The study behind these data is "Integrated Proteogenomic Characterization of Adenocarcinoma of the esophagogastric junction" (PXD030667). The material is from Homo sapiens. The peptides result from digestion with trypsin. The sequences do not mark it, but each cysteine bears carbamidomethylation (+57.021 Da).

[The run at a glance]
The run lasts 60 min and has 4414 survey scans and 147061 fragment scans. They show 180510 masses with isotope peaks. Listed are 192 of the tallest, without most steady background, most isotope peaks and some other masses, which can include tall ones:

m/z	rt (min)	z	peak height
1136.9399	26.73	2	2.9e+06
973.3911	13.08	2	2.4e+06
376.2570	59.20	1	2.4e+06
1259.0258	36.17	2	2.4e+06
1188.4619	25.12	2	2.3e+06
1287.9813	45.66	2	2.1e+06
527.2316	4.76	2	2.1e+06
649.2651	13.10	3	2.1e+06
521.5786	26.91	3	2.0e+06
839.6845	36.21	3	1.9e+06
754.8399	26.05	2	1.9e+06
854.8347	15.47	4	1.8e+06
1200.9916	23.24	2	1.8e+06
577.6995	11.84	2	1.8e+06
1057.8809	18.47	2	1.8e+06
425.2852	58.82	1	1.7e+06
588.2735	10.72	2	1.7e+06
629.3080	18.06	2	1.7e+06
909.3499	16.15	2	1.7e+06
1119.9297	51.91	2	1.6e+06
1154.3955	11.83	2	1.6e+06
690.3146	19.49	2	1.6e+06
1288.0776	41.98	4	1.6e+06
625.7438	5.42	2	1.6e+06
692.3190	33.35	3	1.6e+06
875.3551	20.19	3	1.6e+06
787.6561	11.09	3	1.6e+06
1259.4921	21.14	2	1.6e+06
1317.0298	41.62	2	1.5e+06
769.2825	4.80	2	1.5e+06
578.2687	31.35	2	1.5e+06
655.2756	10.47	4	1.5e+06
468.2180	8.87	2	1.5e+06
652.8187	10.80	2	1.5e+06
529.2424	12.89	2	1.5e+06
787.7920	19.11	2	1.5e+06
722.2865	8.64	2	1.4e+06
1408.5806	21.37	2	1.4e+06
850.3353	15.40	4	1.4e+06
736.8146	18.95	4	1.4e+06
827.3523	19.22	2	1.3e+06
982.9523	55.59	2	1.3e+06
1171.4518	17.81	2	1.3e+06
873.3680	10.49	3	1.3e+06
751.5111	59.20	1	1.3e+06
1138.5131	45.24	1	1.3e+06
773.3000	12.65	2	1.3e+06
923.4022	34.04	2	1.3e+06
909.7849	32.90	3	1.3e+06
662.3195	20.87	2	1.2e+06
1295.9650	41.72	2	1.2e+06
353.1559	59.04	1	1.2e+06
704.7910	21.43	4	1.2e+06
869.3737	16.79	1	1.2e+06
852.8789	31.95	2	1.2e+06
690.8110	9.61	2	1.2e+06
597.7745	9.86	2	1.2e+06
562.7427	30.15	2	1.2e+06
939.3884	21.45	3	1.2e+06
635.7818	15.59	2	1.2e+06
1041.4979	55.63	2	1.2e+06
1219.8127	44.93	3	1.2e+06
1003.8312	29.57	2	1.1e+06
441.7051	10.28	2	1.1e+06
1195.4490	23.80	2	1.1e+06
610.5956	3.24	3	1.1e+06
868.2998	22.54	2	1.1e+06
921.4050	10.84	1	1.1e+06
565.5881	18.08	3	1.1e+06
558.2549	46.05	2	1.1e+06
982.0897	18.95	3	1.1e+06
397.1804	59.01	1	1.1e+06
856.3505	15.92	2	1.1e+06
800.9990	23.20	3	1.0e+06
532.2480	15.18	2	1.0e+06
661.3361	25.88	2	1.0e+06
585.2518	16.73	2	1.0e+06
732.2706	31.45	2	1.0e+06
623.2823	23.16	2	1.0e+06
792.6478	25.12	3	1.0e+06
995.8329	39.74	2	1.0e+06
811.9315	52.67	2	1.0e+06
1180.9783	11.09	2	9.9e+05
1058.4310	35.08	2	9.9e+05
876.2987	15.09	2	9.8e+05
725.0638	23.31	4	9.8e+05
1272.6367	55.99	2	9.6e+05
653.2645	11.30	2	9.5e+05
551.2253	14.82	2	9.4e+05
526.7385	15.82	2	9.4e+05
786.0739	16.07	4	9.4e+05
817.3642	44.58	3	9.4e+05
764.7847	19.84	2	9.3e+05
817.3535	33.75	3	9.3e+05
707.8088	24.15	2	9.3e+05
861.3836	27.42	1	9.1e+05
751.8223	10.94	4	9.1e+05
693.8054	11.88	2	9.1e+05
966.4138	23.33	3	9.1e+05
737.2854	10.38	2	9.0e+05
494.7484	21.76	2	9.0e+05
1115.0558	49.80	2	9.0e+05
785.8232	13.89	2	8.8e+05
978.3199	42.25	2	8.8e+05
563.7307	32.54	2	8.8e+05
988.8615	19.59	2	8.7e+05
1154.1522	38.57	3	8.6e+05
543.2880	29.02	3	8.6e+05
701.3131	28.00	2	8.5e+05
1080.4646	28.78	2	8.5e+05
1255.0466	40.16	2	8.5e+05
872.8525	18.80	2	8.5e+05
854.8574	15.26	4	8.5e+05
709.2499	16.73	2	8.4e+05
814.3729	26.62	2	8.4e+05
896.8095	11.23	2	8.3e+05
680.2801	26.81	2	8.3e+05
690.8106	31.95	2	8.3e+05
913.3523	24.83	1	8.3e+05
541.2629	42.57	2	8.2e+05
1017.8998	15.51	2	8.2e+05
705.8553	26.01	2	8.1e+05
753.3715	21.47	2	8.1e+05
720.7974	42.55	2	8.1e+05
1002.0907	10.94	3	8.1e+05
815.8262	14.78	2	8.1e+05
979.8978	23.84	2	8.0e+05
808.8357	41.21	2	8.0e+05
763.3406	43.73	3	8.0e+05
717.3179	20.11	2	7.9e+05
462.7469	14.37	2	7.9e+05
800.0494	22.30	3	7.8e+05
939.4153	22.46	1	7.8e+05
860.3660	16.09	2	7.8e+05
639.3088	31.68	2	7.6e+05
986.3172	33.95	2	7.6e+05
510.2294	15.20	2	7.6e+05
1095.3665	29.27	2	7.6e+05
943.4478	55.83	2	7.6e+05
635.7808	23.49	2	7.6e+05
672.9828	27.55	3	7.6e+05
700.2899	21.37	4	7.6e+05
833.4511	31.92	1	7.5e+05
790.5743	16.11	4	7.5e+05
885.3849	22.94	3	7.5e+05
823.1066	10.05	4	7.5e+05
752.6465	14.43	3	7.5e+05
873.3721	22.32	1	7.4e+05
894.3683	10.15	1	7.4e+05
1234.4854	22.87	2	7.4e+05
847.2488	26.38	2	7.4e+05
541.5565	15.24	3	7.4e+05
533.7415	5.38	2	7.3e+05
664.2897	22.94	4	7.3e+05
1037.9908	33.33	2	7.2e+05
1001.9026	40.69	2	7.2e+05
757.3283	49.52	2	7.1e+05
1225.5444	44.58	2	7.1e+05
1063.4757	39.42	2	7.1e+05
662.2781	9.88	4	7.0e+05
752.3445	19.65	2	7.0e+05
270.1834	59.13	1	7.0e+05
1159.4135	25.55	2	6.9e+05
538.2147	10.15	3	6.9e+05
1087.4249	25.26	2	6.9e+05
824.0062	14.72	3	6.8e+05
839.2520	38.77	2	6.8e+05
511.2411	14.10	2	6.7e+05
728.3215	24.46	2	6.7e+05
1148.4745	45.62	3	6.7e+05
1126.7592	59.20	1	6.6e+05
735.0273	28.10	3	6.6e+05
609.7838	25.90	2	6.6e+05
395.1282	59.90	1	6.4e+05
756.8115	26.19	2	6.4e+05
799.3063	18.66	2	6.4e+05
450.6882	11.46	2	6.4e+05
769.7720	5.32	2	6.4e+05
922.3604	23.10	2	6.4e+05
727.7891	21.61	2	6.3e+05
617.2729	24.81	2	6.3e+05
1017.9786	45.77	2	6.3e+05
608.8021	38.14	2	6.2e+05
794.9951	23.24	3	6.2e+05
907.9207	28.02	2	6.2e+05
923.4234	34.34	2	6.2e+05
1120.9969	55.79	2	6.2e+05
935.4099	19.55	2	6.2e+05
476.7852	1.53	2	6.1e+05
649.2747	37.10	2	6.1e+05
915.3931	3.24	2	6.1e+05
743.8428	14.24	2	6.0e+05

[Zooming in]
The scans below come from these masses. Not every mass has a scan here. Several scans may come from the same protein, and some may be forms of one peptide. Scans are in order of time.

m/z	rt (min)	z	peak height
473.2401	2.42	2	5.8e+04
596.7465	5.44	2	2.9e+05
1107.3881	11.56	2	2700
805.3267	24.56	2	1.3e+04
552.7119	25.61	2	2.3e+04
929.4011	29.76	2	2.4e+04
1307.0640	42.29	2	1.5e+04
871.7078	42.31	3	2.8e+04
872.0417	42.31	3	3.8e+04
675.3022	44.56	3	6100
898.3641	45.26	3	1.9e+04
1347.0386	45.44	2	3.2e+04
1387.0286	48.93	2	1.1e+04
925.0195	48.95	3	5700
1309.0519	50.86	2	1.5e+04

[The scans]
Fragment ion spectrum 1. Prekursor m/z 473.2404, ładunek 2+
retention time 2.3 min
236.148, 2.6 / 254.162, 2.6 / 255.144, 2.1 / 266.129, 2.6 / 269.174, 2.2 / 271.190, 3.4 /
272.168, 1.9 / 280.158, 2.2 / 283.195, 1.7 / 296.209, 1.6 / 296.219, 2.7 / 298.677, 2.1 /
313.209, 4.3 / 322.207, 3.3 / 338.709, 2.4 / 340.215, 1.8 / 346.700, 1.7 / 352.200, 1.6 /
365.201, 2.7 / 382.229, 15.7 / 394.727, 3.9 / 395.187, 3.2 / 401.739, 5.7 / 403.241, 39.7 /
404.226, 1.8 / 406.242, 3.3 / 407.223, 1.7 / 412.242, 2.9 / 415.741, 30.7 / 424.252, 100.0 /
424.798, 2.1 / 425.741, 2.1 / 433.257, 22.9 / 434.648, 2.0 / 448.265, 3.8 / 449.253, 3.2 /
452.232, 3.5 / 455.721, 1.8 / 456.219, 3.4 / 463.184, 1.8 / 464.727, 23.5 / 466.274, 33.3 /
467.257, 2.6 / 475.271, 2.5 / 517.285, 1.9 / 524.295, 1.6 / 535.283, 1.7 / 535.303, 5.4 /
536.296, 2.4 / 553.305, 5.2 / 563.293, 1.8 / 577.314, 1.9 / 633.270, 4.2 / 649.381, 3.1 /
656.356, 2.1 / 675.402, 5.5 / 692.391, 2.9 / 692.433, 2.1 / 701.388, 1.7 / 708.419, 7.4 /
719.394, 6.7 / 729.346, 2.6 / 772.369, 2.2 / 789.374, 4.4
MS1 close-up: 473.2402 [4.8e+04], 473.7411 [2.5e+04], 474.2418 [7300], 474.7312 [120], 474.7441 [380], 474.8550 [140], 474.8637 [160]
Assignments:
272.168 → y2 +PR
466.274 → y4 +PP
633.270 → y5 +S(+79.97)
789.374 → y6 +R
395.187 → y6 2+
313.209 → b2 +RR
255.144 → y2-NH3
352.200 → y3-NH3
448.265 → y4-H2O
449.253 → y4-NH3
535.303 → y5-H3PO4
382.229 → b3-H3PO4
463.184 → b3-NH3
424.252 → prec-H3PO4 2+
464.727 → prec-NH3 2+
Assignment: RRS(+79.97)PPPR
Probability: 95%

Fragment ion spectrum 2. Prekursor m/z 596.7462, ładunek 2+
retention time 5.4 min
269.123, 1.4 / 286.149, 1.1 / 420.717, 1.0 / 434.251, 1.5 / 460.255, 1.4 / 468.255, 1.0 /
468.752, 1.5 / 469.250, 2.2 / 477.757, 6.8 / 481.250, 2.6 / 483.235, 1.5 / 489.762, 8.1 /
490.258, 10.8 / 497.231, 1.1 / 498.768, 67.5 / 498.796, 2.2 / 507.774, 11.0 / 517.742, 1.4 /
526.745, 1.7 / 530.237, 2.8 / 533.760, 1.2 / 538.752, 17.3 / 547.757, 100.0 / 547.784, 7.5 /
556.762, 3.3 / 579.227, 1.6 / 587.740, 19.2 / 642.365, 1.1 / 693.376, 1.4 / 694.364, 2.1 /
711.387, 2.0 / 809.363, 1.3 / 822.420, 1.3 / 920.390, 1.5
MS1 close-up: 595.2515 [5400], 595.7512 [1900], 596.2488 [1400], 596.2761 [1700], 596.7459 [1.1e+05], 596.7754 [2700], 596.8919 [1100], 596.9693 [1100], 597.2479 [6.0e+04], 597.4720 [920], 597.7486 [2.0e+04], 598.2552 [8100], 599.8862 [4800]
Assignments:
460.255 → y3 +RER
286.149 → b2 +ER
642.365 → y5-H3PO4
809.363 → y6-H3PO4
483.235 → y7-H3PO4 2+
269.123 → b2-NH3
468.255 → b4-H3PO4
920.390 → b7-H3PO4
547.757 → prec-H3PO4 2+
587.740 → prec-H2O 2+
Assignment: ERS(+79.97)LS(+79.97)RER
Probability: 99%

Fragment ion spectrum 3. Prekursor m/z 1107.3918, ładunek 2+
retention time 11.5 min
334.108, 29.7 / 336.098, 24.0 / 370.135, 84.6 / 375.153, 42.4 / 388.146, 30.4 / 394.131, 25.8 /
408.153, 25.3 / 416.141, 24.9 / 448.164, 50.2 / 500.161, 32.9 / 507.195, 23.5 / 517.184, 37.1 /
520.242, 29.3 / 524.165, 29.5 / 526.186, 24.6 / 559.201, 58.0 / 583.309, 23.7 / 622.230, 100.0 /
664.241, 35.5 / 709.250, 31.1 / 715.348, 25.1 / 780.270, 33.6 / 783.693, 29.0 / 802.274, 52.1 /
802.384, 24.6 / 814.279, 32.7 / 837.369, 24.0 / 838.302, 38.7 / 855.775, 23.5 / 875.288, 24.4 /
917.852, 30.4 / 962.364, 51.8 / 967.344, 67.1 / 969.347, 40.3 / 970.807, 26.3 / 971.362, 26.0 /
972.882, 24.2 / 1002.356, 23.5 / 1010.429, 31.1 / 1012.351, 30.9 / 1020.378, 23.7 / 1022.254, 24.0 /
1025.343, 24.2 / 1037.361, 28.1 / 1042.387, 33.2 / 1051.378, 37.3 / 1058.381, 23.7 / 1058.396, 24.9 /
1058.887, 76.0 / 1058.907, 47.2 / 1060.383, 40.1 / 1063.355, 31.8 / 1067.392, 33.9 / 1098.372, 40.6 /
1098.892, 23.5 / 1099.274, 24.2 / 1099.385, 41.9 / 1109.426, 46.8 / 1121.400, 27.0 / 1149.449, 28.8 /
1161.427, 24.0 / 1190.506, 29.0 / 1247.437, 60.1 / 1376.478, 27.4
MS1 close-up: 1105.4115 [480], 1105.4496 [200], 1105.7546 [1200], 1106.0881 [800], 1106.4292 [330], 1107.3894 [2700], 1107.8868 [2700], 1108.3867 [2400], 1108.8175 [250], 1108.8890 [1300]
Assignments:
1247.437 → y11
1376.478 → y12 +E
1020.378 → y19 2+
507.195 → b6
622.230 → b7 +D
709.250 → b8 +S
838.302 → b9 +E
967.344 → b10 +E
1149.449 → y11-H3PO4
971.362 → y19-H3PO4 2+
388.146 → b5-H2O
1058.396 → prec-H3PO4 2+
1098.372 → prec-H2O 2+
1098.892 → prec-NH3 2+
1058.907 → prec-H3PO4 2+ iso1
1099.385 → prec-NH3 2+ iso1
Assignment: SSSGSTDSEESTDS(+79.97)EEEDGAK
Probability: 80%
Other contenders: SSSGSTDSEEST(+79.97)DSEEEDGAK (5%); another sequence or form (15%)

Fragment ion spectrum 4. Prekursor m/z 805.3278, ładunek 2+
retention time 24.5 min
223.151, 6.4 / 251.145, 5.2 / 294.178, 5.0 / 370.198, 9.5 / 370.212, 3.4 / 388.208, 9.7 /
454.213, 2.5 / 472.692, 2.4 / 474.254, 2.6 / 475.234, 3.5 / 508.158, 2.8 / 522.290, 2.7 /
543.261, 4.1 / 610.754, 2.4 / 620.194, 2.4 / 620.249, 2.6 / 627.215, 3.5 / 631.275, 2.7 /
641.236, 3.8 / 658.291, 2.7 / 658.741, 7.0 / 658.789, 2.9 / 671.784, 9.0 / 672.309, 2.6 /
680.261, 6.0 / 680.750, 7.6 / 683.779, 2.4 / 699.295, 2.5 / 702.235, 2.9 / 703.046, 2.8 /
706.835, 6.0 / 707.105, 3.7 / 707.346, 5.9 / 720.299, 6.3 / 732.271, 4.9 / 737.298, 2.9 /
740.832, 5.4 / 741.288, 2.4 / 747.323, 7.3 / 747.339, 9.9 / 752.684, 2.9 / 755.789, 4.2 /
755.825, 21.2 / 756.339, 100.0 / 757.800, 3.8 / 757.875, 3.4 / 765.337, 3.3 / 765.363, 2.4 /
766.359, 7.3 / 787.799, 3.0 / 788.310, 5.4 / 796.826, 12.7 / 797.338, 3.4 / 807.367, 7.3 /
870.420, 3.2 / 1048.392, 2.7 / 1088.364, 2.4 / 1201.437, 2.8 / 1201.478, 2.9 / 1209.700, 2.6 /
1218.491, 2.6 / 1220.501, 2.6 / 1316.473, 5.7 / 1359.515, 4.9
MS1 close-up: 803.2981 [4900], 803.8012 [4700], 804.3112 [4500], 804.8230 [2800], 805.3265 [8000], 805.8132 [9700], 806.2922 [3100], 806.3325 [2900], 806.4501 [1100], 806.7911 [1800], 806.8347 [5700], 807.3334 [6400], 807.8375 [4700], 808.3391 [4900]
Assignments:
294.178 → y2 +FK
522.290 → y4 +ID
766.359 → y6 +DE
1048.392 → y8 +S(+79.97)D
1359.515 → y11 +HSS
680.261 → y11 2+
388.208 → b3 +HIH
475.234 → b4 +S
1088.364 → b9
1201.437 → b10 +I
1316.473 → b11 +D
658.741 → b11 2+
732.271 → b12 2+ +F
631.275 → y11-H3PO4 2+
370.198 → b3-H2O
1218.491 → b11-H3PO4
756.339 → prec-H3PO4 2+
796.826 → prec-NH3 2+
Assignment: HIHSSS(+79.97)DDEIDFK
Probability: 70%
Other contenders: HIHSS(+79.97)SDDEIDFK (25%)

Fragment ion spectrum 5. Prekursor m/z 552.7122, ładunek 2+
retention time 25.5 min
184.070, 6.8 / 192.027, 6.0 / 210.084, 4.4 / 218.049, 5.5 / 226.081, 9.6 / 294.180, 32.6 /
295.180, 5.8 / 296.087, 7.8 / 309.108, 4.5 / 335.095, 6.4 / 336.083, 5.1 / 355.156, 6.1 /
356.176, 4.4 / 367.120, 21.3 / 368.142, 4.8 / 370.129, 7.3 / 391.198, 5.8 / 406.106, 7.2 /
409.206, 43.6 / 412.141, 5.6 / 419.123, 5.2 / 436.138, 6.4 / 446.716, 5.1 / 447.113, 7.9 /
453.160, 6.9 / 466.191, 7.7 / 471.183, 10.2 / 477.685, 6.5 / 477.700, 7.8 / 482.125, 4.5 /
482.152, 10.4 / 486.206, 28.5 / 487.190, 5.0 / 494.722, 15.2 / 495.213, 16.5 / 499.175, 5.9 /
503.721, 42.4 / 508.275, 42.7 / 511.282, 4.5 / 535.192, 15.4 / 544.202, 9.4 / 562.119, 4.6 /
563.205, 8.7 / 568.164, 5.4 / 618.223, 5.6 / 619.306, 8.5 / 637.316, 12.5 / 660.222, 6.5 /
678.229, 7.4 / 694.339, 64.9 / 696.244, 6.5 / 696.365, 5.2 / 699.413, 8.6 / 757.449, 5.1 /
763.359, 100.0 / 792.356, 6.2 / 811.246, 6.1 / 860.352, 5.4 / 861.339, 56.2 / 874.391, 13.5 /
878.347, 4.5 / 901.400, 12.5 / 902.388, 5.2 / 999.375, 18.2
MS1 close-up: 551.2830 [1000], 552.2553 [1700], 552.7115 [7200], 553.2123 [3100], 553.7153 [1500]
Assignments:
294.180 → y2 +FK
409.206 → y3 +D
508.275 → y4 +V
637.316 → y5 +E
694.339 → y6 +G
861.339 → y7 +S(+79.97)
811.246 → b7
391.198 → y3-H2O
619.306 → y5-H2O
763.359 → y7-H3PO4
226.081 → b2-H2O
370.129 → b4-H3PO4
499.175 → b5-H3PO4
503.721 → prec-H3PO4 2+
544.202 → prec-NH3 2+
482.125 → internal QS(+79.97)GE
Assignment: DQS(+79.97)GEVDFK
Probability: 99%

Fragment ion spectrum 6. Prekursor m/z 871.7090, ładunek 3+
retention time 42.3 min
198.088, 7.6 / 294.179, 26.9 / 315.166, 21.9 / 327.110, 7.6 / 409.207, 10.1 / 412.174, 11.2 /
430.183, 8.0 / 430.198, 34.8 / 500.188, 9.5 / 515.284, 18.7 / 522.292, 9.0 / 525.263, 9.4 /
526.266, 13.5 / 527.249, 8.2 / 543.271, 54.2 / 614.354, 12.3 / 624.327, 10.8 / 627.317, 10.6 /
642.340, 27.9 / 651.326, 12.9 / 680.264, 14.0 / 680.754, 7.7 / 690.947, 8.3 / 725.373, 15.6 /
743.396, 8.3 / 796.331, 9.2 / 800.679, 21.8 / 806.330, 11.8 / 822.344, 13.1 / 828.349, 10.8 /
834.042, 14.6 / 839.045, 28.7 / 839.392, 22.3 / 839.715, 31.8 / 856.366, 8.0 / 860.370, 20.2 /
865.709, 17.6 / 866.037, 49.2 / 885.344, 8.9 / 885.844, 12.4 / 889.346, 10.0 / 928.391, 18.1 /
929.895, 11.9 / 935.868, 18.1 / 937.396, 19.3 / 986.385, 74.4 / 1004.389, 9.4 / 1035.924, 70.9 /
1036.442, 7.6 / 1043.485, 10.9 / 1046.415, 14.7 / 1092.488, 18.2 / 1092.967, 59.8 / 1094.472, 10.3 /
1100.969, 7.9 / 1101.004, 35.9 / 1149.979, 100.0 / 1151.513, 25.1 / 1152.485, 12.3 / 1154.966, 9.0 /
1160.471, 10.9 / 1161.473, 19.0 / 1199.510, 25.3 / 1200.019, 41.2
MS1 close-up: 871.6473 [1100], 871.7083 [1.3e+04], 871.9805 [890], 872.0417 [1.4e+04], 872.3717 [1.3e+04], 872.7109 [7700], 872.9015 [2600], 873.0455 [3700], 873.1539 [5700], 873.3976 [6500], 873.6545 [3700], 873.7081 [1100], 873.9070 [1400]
Assignments:
294.179 → y2 +FK
409.207 → y3 +D
522.292 → y4 +I
651.326 → y5 +E
680.264 → y11 2+
885.344 → y14 2+ +CHI
935.868 → y15 2+ +T
986.385 → y16 2+ +T
1035.924 → y17 2+ +V
1092.488 → y18 2+ +L
1149.979 → y19 2+ +D
1199.510 → y20 2+ +V
315.166 → b3 +NTV
430.198 → b4 +D
543.271 → b5 +L
642.340 → b6 +V
743.396 → b7 +T
1046.415 → b18 2+
1160.471 → b20 2+ +ID
796.331 → y13-H2O 2+
937.396 → y16-H3PO4 2+
1043.485 → y18-H3PO4 2+
1101.004 → y19-H3PO4 2+
198.088 → b2-H2O
525.263 → b5-H2O
624.327 → b6-H2O
725.373 → b7-H2O
515.284 → a5
839.045 → prec-H3PO4 3+
865.709 → prec-H2O 3+
866.037 → prec-NH3 3+
500.188 → internal TTCH
885.844 → y14 2+ iso1
1200.019 → y20 2+ iso1
Assignment: NTVDLVTTCHIHS(+79.97)SSDDEIDFK
Probability: 45%
Other contenders: NTVDLVTTCHIHSS(+79.97)SDDEIDFK (35%); NTVDLVTTCHIHSSS(+79.97)DDEIDFK (15%)

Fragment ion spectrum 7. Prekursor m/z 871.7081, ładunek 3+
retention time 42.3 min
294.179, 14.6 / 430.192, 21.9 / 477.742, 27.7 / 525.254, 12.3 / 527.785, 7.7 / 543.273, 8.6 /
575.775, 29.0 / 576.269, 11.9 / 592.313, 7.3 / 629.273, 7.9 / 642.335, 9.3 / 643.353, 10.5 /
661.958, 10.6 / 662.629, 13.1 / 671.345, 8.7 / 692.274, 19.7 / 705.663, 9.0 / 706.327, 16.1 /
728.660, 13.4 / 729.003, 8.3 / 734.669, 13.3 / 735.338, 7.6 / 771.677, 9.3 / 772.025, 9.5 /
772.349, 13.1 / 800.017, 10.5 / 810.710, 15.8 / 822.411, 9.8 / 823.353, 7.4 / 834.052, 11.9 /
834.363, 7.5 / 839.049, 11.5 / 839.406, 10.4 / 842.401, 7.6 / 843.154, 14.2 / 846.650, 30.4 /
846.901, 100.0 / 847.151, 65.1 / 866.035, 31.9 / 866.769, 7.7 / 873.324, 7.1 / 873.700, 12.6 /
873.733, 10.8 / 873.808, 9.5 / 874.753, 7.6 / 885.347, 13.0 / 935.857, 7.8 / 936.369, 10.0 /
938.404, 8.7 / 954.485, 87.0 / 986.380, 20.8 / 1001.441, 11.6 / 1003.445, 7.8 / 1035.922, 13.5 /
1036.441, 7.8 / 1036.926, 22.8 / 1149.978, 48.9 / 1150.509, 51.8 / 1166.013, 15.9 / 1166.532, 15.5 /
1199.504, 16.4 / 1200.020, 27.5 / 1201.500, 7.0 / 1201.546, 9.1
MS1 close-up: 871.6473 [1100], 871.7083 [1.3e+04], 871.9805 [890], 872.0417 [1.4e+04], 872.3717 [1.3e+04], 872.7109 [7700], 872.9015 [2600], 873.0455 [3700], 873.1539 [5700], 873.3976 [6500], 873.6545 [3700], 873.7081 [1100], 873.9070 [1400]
Assignments:
294.179 → y2 +FK
885.347 → y14 2+
935.857 → y15 2+ +T
986.380 → y16 2+ +T
1035.922 → y17 2+ +V
1149.978 → y19 2+ +DL
1199.504 → y20 2+ +V
430.192 → b4
543.273 → b5 +L
642.335 → b6 +V
823.353 → b14 2+
1150.509 → y20-H3PO4 2+
525.254 → b5-H2O
839.049 → prec-H3PO4 3+
866.035 → prec-NH3 3+
Assignment: NTVDLVTTCHIHS(+79.97)SSDDEIDFK
Probability: 40%
Other contenders: NTVDLVTTCHIHSS(+79.97)SDDEIDFK (35%); NTVDLVTTCHIHSSS(+79.97)DDEIDFK (10%)

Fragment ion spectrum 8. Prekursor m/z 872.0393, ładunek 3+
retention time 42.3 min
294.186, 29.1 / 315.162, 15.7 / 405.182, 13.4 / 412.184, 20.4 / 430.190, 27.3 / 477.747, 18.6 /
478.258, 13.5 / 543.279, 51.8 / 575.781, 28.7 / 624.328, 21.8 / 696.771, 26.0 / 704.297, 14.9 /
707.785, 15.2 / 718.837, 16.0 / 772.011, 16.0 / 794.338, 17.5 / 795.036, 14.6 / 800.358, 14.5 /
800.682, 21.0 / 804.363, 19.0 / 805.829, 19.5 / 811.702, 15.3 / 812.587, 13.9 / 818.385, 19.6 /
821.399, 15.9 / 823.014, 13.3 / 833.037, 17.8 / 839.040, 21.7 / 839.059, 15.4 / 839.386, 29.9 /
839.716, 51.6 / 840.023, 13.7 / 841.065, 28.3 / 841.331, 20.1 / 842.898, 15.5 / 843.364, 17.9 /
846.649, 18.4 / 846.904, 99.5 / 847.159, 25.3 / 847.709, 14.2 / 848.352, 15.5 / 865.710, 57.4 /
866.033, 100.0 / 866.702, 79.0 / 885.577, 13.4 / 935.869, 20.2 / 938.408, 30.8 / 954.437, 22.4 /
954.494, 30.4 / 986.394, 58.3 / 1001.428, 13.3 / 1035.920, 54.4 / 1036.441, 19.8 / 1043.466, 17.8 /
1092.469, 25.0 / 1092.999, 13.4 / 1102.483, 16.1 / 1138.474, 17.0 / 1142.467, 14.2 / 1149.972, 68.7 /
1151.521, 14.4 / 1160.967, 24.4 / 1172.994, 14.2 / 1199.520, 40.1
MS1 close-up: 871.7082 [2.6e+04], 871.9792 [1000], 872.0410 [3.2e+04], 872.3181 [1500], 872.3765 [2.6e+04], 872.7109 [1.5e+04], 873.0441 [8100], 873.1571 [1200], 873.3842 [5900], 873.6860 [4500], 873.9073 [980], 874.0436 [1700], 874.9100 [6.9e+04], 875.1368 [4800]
Assignments:
294.186 → y2 +FK
935.869 → y15 2+
986.394 → y16 2+ +T
1035.920 → y17 2+ +V
1092.469 → y18 2+ +L
1149.972 → y19 2+ +D
1199.520 → y20 2+ +V
315.162 → b3 +NTV
430.190 → b4 +D
543.279 → b5 +L
1043.466 → y18-H3PO4 2+
412.184 → b4-H2O
624.328 → b6-H2O
839.059 → prec-H3PO4 3+
865.710 → prec-H2O 3+
866.033 → prec-NH3 3+
839.386 → prec-H3PO4 3+ iso1
839.716 → prec-H3PO4 3+ iso2
Assignment: NTVDLVTTCHIHS(+79.97)SSDDEIDFK with an M+1 precursor
Probability: 35%
Other contenders: NTVDLVTTCHIHSS(+79.97)SDDEIDFK with an M+1 precursor (30%); NTVDLVTTCHIHSSS(+79.97)DDEIDFK with an M+1 precursor (15%); NTVDLVTT(+79.97)CHIHSSSDDEIDFK with an M+1 precursor (10%)

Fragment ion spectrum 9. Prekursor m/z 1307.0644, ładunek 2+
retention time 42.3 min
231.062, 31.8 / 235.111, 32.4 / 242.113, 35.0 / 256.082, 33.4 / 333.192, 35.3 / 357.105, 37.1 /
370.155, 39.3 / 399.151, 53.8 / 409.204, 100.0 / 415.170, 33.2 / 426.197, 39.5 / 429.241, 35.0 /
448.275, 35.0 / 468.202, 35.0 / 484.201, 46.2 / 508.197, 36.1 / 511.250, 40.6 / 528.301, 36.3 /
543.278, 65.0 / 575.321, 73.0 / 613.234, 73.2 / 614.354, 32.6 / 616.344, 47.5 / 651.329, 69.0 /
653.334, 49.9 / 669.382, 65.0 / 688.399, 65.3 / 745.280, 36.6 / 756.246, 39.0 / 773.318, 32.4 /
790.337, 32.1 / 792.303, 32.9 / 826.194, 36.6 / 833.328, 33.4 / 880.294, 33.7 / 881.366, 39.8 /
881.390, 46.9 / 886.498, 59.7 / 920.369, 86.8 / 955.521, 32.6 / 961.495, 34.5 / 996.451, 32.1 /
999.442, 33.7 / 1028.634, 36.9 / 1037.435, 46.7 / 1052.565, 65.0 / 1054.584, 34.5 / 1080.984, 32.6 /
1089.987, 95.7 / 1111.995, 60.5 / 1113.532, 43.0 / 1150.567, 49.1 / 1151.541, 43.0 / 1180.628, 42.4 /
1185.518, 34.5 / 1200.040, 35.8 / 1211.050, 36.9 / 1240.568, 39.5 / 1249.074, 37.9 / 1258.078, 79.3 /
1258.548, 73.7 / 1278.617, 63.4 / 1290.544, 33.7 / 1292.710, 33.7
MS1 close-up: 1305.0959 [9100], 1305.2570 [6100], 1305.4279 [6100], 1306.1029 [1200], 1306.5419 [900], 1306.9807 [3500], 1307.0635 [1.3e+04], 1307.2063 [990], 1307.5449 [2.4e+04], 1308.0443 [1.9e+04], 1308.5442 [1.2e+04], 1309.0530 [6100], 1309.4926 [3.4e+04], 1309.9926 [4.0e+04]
Assignments:
409.204 → y3 +DFK
651.329 → y5 +EI
881.390 → y7 +DD
543.278 → b5
1037.435 → y9-H2O
1258.078 → prec-H3PO4 2+
Assignment: NTVDLVTTCHIHS(+79.97)SSDDEIDFK
Probability: 35%
Other contenders: NTVDLVTTCHIHSSS(+79.97)DDEIDFK (20%); another sequence or form (45%)

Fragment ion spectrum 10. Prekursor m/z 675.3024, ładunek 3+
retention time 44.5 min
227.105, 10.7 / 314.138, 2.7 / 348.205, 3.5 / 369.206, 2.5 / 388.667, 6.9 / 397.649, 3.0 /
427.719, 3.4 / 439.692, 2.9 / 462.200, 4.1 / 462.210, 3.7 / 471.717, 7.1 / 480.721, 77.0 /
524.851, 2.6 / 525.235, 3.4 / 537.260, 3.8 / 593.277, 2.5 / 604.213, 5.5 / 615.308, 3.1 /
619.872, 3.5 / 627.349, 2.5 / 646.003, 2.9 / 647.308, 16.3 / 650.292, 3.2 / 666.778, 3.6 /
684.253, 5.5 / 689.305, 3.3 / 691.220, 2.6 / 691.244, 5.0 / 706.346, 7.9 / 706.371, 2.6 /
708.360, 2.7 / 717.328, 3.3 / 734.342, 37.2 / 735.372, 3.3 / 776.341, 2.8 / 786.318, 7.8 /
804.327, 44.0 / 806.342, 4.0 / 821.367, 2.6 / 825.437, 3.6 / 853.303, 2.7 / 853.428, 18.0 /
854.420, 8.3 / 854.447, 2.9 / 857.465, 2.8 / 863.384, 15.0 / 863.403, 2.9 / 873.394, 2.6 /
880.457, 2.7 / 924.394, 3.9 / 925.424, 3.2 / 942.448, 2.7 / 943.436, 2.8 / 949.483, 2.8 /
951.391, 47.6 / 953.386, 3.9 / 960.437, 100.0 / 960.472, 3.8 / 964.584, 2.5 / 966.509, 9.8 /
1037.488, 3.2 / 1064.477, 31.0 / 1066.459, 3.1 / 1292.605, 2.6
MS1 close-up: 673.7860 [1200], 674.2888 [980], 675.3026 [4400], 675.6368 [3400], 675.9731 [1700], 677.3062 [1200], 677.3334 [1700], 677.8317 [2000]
Assignments:
647.308 → y6
734.342 → y7 +S
863.384 → y8 +E
960.437 → y9 +P
480.721 → y9 2+
537.260 → y10 2+ +I
604.213 → b5
691.244 → b6 +S
804.327 → b7 +I
951.391 → b8 +F
1064.477 → b9 +I
689.305 → b12 2+ +PES
471.717 → y9-H2O 2+
706.346 → b7-H3PO4
786.318 → b7-H2O
966.509 → b9-H3PO4
Assignment: ALS(+79.97)HDSIFIPESGQDATR
Probability: 90%

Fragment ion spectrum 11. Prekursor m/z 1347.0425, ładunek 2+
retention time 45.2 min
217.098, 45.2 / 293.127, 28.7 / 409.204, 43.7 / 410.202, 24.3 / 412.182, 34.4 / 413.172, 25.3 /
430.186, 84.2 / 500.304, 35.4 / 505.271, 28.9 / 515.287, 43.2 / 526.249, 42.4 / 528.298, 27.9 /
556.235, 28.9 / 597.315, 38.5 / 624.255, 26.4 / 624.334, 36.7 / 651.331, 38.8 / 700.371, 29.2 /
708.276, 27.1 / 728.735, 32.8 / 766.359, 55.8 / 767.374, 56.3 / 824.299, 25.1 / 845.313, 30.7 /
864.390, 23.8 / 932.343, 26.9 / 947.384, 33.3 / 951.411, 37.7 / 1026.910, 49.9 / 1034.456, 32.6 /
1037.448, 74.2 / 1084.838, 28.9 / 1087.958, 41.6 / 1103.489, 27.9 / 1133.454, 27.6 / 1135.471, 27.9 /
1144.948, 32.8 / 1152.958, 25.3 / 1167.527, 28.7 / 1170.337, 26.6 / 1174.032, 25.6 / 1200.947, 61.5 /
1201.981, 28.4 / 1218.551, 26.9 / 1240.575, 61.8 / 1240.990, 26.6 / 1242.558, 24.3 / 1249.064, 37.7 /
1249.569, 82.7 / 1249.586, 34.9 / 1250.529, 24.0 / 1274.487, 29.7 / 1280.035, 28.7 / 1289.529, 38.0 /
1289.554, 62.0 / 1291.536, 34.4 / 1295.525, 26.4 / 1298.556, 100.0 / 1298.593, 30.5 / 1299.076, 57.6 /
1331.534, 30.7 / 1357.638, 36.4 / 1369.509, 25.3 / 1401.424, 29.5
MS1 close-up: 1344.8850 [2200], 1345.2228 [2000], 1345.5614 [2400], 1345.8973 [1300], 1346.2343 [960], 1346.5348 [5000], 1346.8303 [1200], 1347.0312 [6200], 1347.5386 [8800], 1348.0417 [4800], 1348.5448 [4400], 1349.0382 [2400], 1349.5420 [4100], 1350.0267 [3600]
Assignments:
409.204 → y3 +DFK
651.331 → y5 +EI
766.359 → y6 +D
845.313 → y13 2+
430.186 → b4
505.271 → y4-NH3
1037.448 → y9-H3PO4
1026.910 → y17-H3PO4 2+
412.182 → b4-H2O
413.172 → b4-NH3
526.249 → b5-NH3
624.334 → b6-H2O
Assignment: NTVDLVTTCHIHS(+79.97)S(+79.97)SDDEIDFK
Probability: 40%
Other contenders: NTVDLVTTCHIHS(+79.97)SS(+79.97)DDEIDFK (40%); another sequence or form (20%)

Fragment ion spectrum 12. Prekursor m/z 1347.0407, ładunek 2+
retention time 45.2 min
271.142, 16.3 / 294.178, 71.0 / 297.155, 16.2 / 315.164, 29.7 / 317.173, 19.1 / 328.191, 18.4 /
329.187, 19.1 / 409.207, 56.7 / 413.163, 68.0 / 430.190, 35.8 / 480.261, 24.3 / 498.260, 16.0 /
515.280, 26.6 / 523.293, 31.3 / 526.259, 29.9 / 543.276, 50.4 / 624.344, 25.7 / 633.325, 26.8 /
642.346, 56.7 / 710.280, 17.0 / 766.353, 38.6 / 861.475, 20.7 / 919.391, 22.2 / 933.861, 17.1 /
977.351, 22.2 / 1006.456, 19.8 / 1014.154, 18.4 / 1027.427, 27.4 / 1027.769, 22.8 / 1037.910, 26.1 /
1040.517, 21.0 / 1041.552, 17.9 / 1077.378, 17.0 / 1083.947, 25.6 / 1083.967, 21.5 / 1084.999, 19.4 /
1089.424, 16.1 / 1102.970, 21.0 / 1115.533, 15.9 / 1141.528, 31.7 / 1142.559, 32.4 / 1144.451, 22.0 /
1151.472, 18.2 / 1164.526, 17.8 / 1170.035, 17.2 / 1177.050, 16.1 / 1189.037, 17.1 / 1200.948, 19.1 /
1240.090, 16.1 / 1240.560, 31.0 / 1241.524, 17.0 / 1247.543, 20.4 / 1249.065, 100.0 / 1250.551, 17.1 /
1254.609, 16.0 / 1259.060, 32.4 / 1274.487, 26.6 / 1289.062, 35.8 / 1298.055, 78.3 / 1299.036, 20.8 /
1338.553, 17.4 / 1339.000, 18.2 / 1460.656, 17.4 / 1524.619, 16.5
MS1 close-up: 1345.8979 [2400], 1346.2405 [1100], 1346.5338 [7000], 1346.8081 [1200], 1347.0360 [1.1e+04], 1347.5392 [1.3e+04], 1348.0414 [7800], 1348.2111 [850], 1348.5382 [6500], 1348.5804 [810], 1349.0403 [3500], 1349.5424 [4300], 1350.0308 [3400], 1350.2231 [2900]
Assignments:
294.178 → y2 +FK
409.207 → y3 +D
766.353 → y6 +DEI
315.164 → b3 +NTV
430.190 → b4 +D
543.276 → b5 +L
642.346 → b6 +V
1141.528 → b10
1254.609 → b11 +I
633.325 → y5-H2O
297.155 → b3-H2O
413.163 → b4-NH3
526.259 → b5-NH3
624.344 → b6-H2O
1077.378 → b18-H2O 2+
1151.472 → b20-H3PO4 2+
515.280 → a5
1298.055 → prec-H3PO4 2+
1338.553 → prec-NH3 2+
Assignment: NTVDLVTTCHIHS(+79.97)S(+79.97)SDDEIDFK
Probability: 60%
Other contenders: NTVDLVTTCHIHS(+79.97)SS(+79.97)DDEIDFK (25%); NTVDLVTTCHIHSS(+79.97)S(+79.97)DDEIDFK (5%)

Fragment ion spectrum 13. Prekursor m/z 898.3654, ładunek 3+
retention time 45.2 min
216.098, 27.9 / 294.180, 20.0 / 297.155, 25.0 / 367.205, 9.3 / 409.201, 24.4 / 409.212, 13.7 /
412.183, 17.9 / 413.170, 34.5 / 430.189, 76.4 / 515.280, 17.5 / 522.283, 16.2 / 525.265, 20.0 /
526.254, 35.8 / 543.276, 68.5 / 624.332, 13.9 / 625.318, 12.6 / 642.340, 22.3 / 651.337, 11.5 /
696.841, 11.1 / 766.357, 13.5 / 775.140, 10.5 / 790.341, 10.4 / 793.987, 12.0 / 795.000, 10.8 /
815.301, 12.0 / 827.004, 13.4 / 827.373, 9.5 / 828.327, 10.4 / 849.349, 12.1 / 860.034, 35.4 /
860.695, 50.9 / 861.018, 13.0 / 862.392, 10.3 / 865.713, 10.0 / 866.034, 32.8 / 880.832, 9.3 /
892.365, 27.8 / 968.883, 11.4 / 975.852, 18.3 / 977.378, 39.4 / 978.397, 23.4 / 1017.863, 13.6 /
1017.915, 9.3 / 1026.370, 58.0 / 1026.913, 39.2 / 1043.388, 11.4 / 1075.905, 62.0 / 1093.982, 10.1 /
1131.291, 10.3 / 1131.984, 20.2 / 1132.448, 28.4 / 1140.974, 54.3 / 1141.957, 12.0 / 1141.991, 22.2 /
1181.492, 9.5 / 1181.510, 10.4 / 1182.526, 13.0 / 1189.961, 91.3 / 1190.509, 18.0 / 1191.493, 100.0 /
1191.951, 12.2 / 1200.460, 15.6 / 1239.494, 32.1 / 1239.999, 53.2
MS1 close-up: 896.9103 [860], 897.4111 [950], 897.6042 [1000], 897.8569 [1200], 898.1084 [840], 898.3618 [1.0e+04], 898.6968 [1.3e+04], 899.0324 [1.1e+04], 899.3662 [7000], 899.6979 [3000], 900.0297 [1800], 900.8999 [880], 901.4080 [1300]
Assignments:
294.180 → y2 +FK
409.212 → y3 +D
522.283 → y4 +I
651.337 → y5 +E
766.357 → y6 +D
975.852 → y15 2+
1026.370 → y16 2+ +T
1075.905 → y17 2+ +V
1132.448 → y18 2+ +L
1189.961 → y19 2+ +D
1239.494 → y20 2+ +V
216.098 → b2 +NT
430.189 → b4 +VD
543.276 → b5 +L
642.340 → b6 +V
1200.460 → b20 2+
977.378 → y16-H3PO4 2+
1017.863 → y16-NH3 2+
1026.913 → y17-H3PO4 2+
1140.974 → y19-H3PO4 2+
1190.509 → y20-H3PO4 2+
297.155 → b3-H2O
412.183 → b4-H2O
413.170 → b4-NH3
525.265 → b5-H2O
526.254 → b5-NH3
624.332 → b6-H2O
625.318 → b6-NH3
1191.951 → b20-NH3 2+
515.280 → a5
865.713 → prec-H3PO4 3+
892.365 → prec-H2O 3+
1239.999 → y20 2+ iso1
Assignment: NTVDLVTTCHIHS(+79.97)S(+79.97)SDDEIDFK
Probability: 40%
Other contenders: NTVDLVTTCHIHS(+79.97)SS(+79.97)DDEIDFK (25%); NTVDLVTTCHIHSS(+79.97)S(+79.97)DDEIDFK (20%); NTVDLVTT(+79.97)CHIHS(+79.97)SSDDEIDFK (5%)

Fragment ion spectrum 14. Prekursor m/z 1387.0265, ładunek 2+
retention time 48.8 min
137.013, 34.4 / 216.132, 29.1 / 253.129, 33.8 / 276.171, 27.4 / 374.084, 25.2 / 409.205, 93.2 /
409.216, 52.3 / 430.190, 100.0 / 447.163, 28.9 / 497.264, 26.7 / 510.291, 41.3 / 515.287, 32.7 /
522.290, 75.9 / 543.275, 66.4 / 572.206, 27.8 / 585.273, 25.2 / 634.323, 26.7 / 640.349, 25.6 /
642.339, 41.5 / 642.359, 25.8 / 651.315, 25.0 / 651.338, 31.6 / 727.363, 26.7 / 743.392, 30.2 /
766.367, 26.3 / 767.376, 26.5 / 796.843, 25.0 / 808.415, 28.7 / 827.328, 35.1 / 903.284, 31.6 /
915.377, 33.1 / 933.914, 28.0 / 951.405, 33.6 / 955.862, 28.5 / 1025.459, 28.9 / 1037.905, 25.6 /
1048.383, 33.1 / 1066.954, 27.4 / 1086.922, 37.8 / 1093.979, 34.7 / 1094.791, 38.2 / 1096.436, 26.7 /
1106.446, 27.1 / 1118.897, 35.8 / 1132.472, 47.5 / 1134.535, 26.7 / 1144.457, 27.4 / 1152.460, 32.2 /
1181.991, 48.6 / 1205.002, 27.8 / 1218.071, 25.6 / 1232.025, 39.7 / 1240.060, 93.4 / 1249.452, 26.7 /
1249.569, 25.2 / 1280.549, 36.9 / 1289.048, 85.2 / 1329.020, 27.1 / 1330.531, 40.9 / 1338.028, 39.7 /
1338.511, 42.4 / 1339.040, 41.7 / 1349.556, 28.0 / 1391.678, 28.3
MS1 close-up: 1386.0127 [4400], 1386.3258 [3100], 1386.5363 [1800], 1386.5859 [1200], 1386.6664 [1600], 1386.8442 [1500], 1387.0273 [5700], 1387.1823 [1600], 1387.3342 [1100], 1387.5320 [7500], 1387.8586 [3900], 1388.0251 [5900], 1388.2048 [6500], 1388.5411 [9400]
Assignments:
409.205 → y3 +DFK
522.290 → y4 +I
651.338 → y5 +E
766.367 → y6 +D
1048.383 → y8 +S(+79.97)D
430.190 → b4
543.275 → b5 +L
642.339 → b6 +V
743.392 → b7 +T
1391.678 → b12
276.171 → y2-H2O
1338.028 → prec-H3PO4 2+
Assignment: NTVDLVTTCHIHS(+79.97)S(+79.97)S(+79.97)DDEIDFK
Probability: 80%
Other contenders: another sequence or form (20%)

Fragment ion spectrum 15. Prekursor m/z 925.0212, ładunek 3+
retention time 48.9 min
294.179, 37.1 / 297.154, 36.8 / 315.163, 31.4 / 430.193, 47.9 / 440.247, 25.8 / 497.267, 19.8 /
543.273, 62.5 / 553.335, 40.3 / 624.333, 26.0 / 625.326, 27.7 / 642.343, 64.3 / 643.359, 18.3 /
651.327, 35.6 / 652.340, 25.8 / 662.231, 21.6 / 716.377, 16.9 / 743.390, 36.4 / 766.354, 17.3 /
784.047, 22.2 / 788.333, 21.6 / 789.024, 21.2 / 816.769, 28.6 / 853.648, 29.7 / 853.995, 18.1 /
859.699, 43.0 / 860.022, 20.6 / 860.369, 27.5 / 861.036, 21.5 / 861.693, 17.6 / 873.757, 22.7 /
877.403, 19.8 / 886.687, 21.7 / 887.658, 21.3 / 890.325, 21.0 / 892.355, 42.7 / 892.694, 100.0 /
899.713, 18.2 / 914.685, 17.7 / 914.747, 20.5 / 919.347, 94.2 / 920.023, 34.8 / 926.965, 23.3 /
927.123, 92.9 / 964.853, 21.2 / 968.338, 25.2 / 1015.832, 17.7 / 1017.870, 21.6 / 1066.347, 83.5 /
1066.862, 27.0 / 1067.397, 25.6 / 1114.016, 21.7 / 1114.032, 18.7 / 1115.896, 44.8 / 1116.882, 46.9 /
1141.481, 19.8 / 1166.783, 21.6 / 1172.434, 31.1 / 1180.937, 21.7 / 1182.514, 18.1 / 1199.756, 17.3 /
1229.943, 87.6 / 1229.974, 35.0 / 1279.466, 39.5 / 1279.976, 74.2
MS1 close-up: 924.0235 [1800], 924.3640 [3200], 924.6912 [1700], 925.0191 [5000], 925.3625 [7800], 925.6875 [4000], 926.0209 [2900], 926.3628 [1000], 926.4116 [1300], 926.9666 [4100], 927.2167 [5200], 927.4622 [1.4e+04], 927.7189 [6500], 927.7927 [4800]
Assignments:
294.179 → y2 +FK
651.327 → y5 +EID
766.354 → y6 +D
816.769 → y12 2+
1015.832 → y15 2+ +TCH
1066.347 → y16 2+ +T
1115.896 → y17 2+ +V
1172.434 → y18 2+ +L
1229.943 → y19 2+ +D
1279.466 → y20 2+ +V
315.163 → b3 +NTV
430.193 → b4 +D
543.273 → b5 +L
642.343 → b6 +V
743.390 → b7 +T
1180.937 → y19-H3PO4 2+
297.154 → b3-H2O
624.333 → b6-H2O
625.326 → b6-NH3
892.355 → prec-H3PO4 3+
919.347 → prec-NH3 3+
892.694 → prec-H3PO4 3+ iso1
1279.976 → y20 2+ iso1
Assignment: NTVDLVTTCHIHS(+79.97)S(+79.97)S(+79.97)DDEIDFK
Probability: 60%
Other contenders: NTVDLVTT(+79.97)CHIHS(+79.97)S(+79.97)SDDEIDFK (10%); NTVDLVTT(+79.97)CHIHS(+79.97)SS(+79.97)DDEIDFK (10%); NTVDLVTT(+79.97)CHIHSS(+79.97)S(+79.97)DDEIDFK (5%); another sequence or form (15%)

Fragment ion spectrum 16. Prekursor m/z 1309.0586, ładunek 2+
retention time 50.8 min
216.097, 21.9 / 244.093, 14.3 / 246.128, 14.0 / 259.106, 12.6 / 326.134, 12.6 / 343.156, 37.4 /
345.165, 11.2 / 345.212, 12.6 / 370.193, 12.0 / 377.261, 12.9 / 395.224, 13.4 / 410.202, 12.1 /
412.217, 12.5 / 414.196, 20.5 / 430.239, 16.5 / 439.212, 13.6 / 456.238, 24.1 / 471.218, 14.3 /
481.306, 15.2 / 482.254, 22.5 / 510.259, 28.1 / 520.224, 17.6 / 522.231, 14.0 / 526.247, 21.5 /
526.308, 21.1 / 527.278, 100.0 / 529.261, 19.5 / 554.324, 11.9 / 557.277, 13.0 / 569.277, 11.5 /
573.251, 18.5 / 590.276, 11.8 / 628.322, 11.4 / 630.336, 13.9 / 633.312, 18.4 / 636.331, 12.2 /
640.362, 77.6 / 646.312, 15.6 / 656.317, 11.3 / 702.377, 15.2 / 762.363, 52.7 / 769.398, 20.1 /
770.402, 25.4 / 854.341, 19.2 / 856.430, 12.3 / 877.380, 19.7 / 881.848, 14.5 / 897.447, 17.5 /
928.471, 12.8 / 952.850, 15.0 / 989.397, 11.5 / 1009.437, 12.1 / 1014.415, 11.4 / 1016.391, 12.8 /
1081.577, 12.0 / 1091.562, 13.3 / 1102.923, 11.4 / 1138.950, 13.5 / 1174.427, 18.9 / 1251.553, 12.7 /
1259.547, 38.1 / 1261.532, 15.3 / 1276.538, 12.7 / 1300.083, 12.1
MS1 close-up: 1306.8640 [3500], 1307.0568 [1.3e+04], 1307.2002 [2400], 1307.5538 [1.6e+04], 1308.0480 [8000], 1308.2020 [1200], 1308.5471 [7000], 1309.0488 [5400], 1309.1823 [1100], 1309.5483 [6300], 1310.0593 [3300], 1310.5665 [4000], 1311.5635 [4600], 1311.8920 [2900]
Assignments:
520.224 → y4
633.312 → y5 +L
762.363 → y6 +E
877.380 → y7 +D
244.093 → b2 +NE
343.156 → b3 +V
456.238 → b4 +I
527.278 → b5 +A
640.362 → b6 +I
769.398 → b7 +E
856.430 → b8 +S
989.397 → y8-NH3
326.134 → b3-NH3
439.212 → b4-NH3
510.259 → b5-NH3
1091.562 → b11-H2O
216.097 → a2
Assignment: NEVIAIESGPVGYDS(+79.97)EDELEESR
Probability: 70%
Other contenders: NEVIAIES(+79.97)GPVGYDSEDELEESR (10%); NEVIAIESGPVGY(+79.97)DSEDELEESR (5%)

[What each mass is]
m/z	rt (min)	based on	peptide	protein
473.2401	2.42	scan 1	RRS(+79.97)PPPR	SRSF3 (or a close relative)
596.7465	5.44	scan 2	ERS(+79.97)LS(+79.97)RER	SRSF3
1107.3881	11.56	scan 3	SSSGSTDSEESTDS(+79.97)EEEDGAK (site uncertain)	PPP6R3
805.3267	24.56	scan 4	HIHSSS(+79.97)DDEIDFK (site uncertain)	PPP6R3
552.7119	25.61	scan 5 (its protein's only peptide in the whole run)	DQS(+79.97)GEVDFK	PHKA1 (rests on one peptide)
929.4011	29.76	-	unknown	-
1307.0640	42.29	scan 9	NTVDLVTTCHIHS(+79.97)SSDDEIDFK (only a guess)	PPP6R3, if the peptide is right
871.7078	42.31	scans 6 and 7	NTVDLVTTCHIHS(+79.97)SSDDEIDFK (site uncertain)	PPP6R3
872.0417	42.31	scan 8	NTVDLVTTCHIHS(+79.97)SSDDEIDFK with an M+1 precursor (site uncertain)	PPP6R3
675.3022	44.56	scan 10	ALS(+79.97)HDSIFIPESGQDATR	CRACDL
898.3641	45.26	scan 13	NTVDLVTTCHIHS(+79.97)S(+79.97)SDDEIDFK (site uncertain)	PPP6R3
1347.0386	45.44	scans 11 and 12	NTVDLVTTCHIHS(+79.97)S(+79.97)SDDEIDFK (site uncertain)	PPP6R3
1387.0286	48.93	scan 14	NTVDLVTTCHIHS(+79.97)S(+79.97)S(+79.97)DDEIDFK (uncertain)	PPP6R3, if the peptide is right
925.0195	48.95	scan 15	NTVDLVTTCHIHS(+79.97)S(+79.97)S(+79.97)DDEIDFK (site uncertain)	PPP6R3
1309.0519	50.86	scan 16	NEVIAIESGPVGYDS(+79.97)EDELEESR (site uncertain)	CRACDL

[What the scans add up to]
- Scans 1 and 2: 2 peptides of Serine/arginine-rich splicing factor 3 (SRSF3, P84103). These scans cover residues 106-112 and 136-143 of its 164 residues. 1 of the peptides could also come from a close relative.
- Scans 3, 4, 6, 7, 8, 12, 13 and 15: 3 peptides of Serine/threonine-protein phosphatase 6 regulatory subunit 3 (PPP6R3, Q5H9R7). These scans cover residues 511-532 and 638-658 of its 873 residues. Scans 9, 11 and 14 may belong here too.
- Scans 10 and 16: 2 peptides of CRACD-like protein (CRACDL, Q6NV74). These scans cover residues 61-83 and 90-107 of its 962 residues.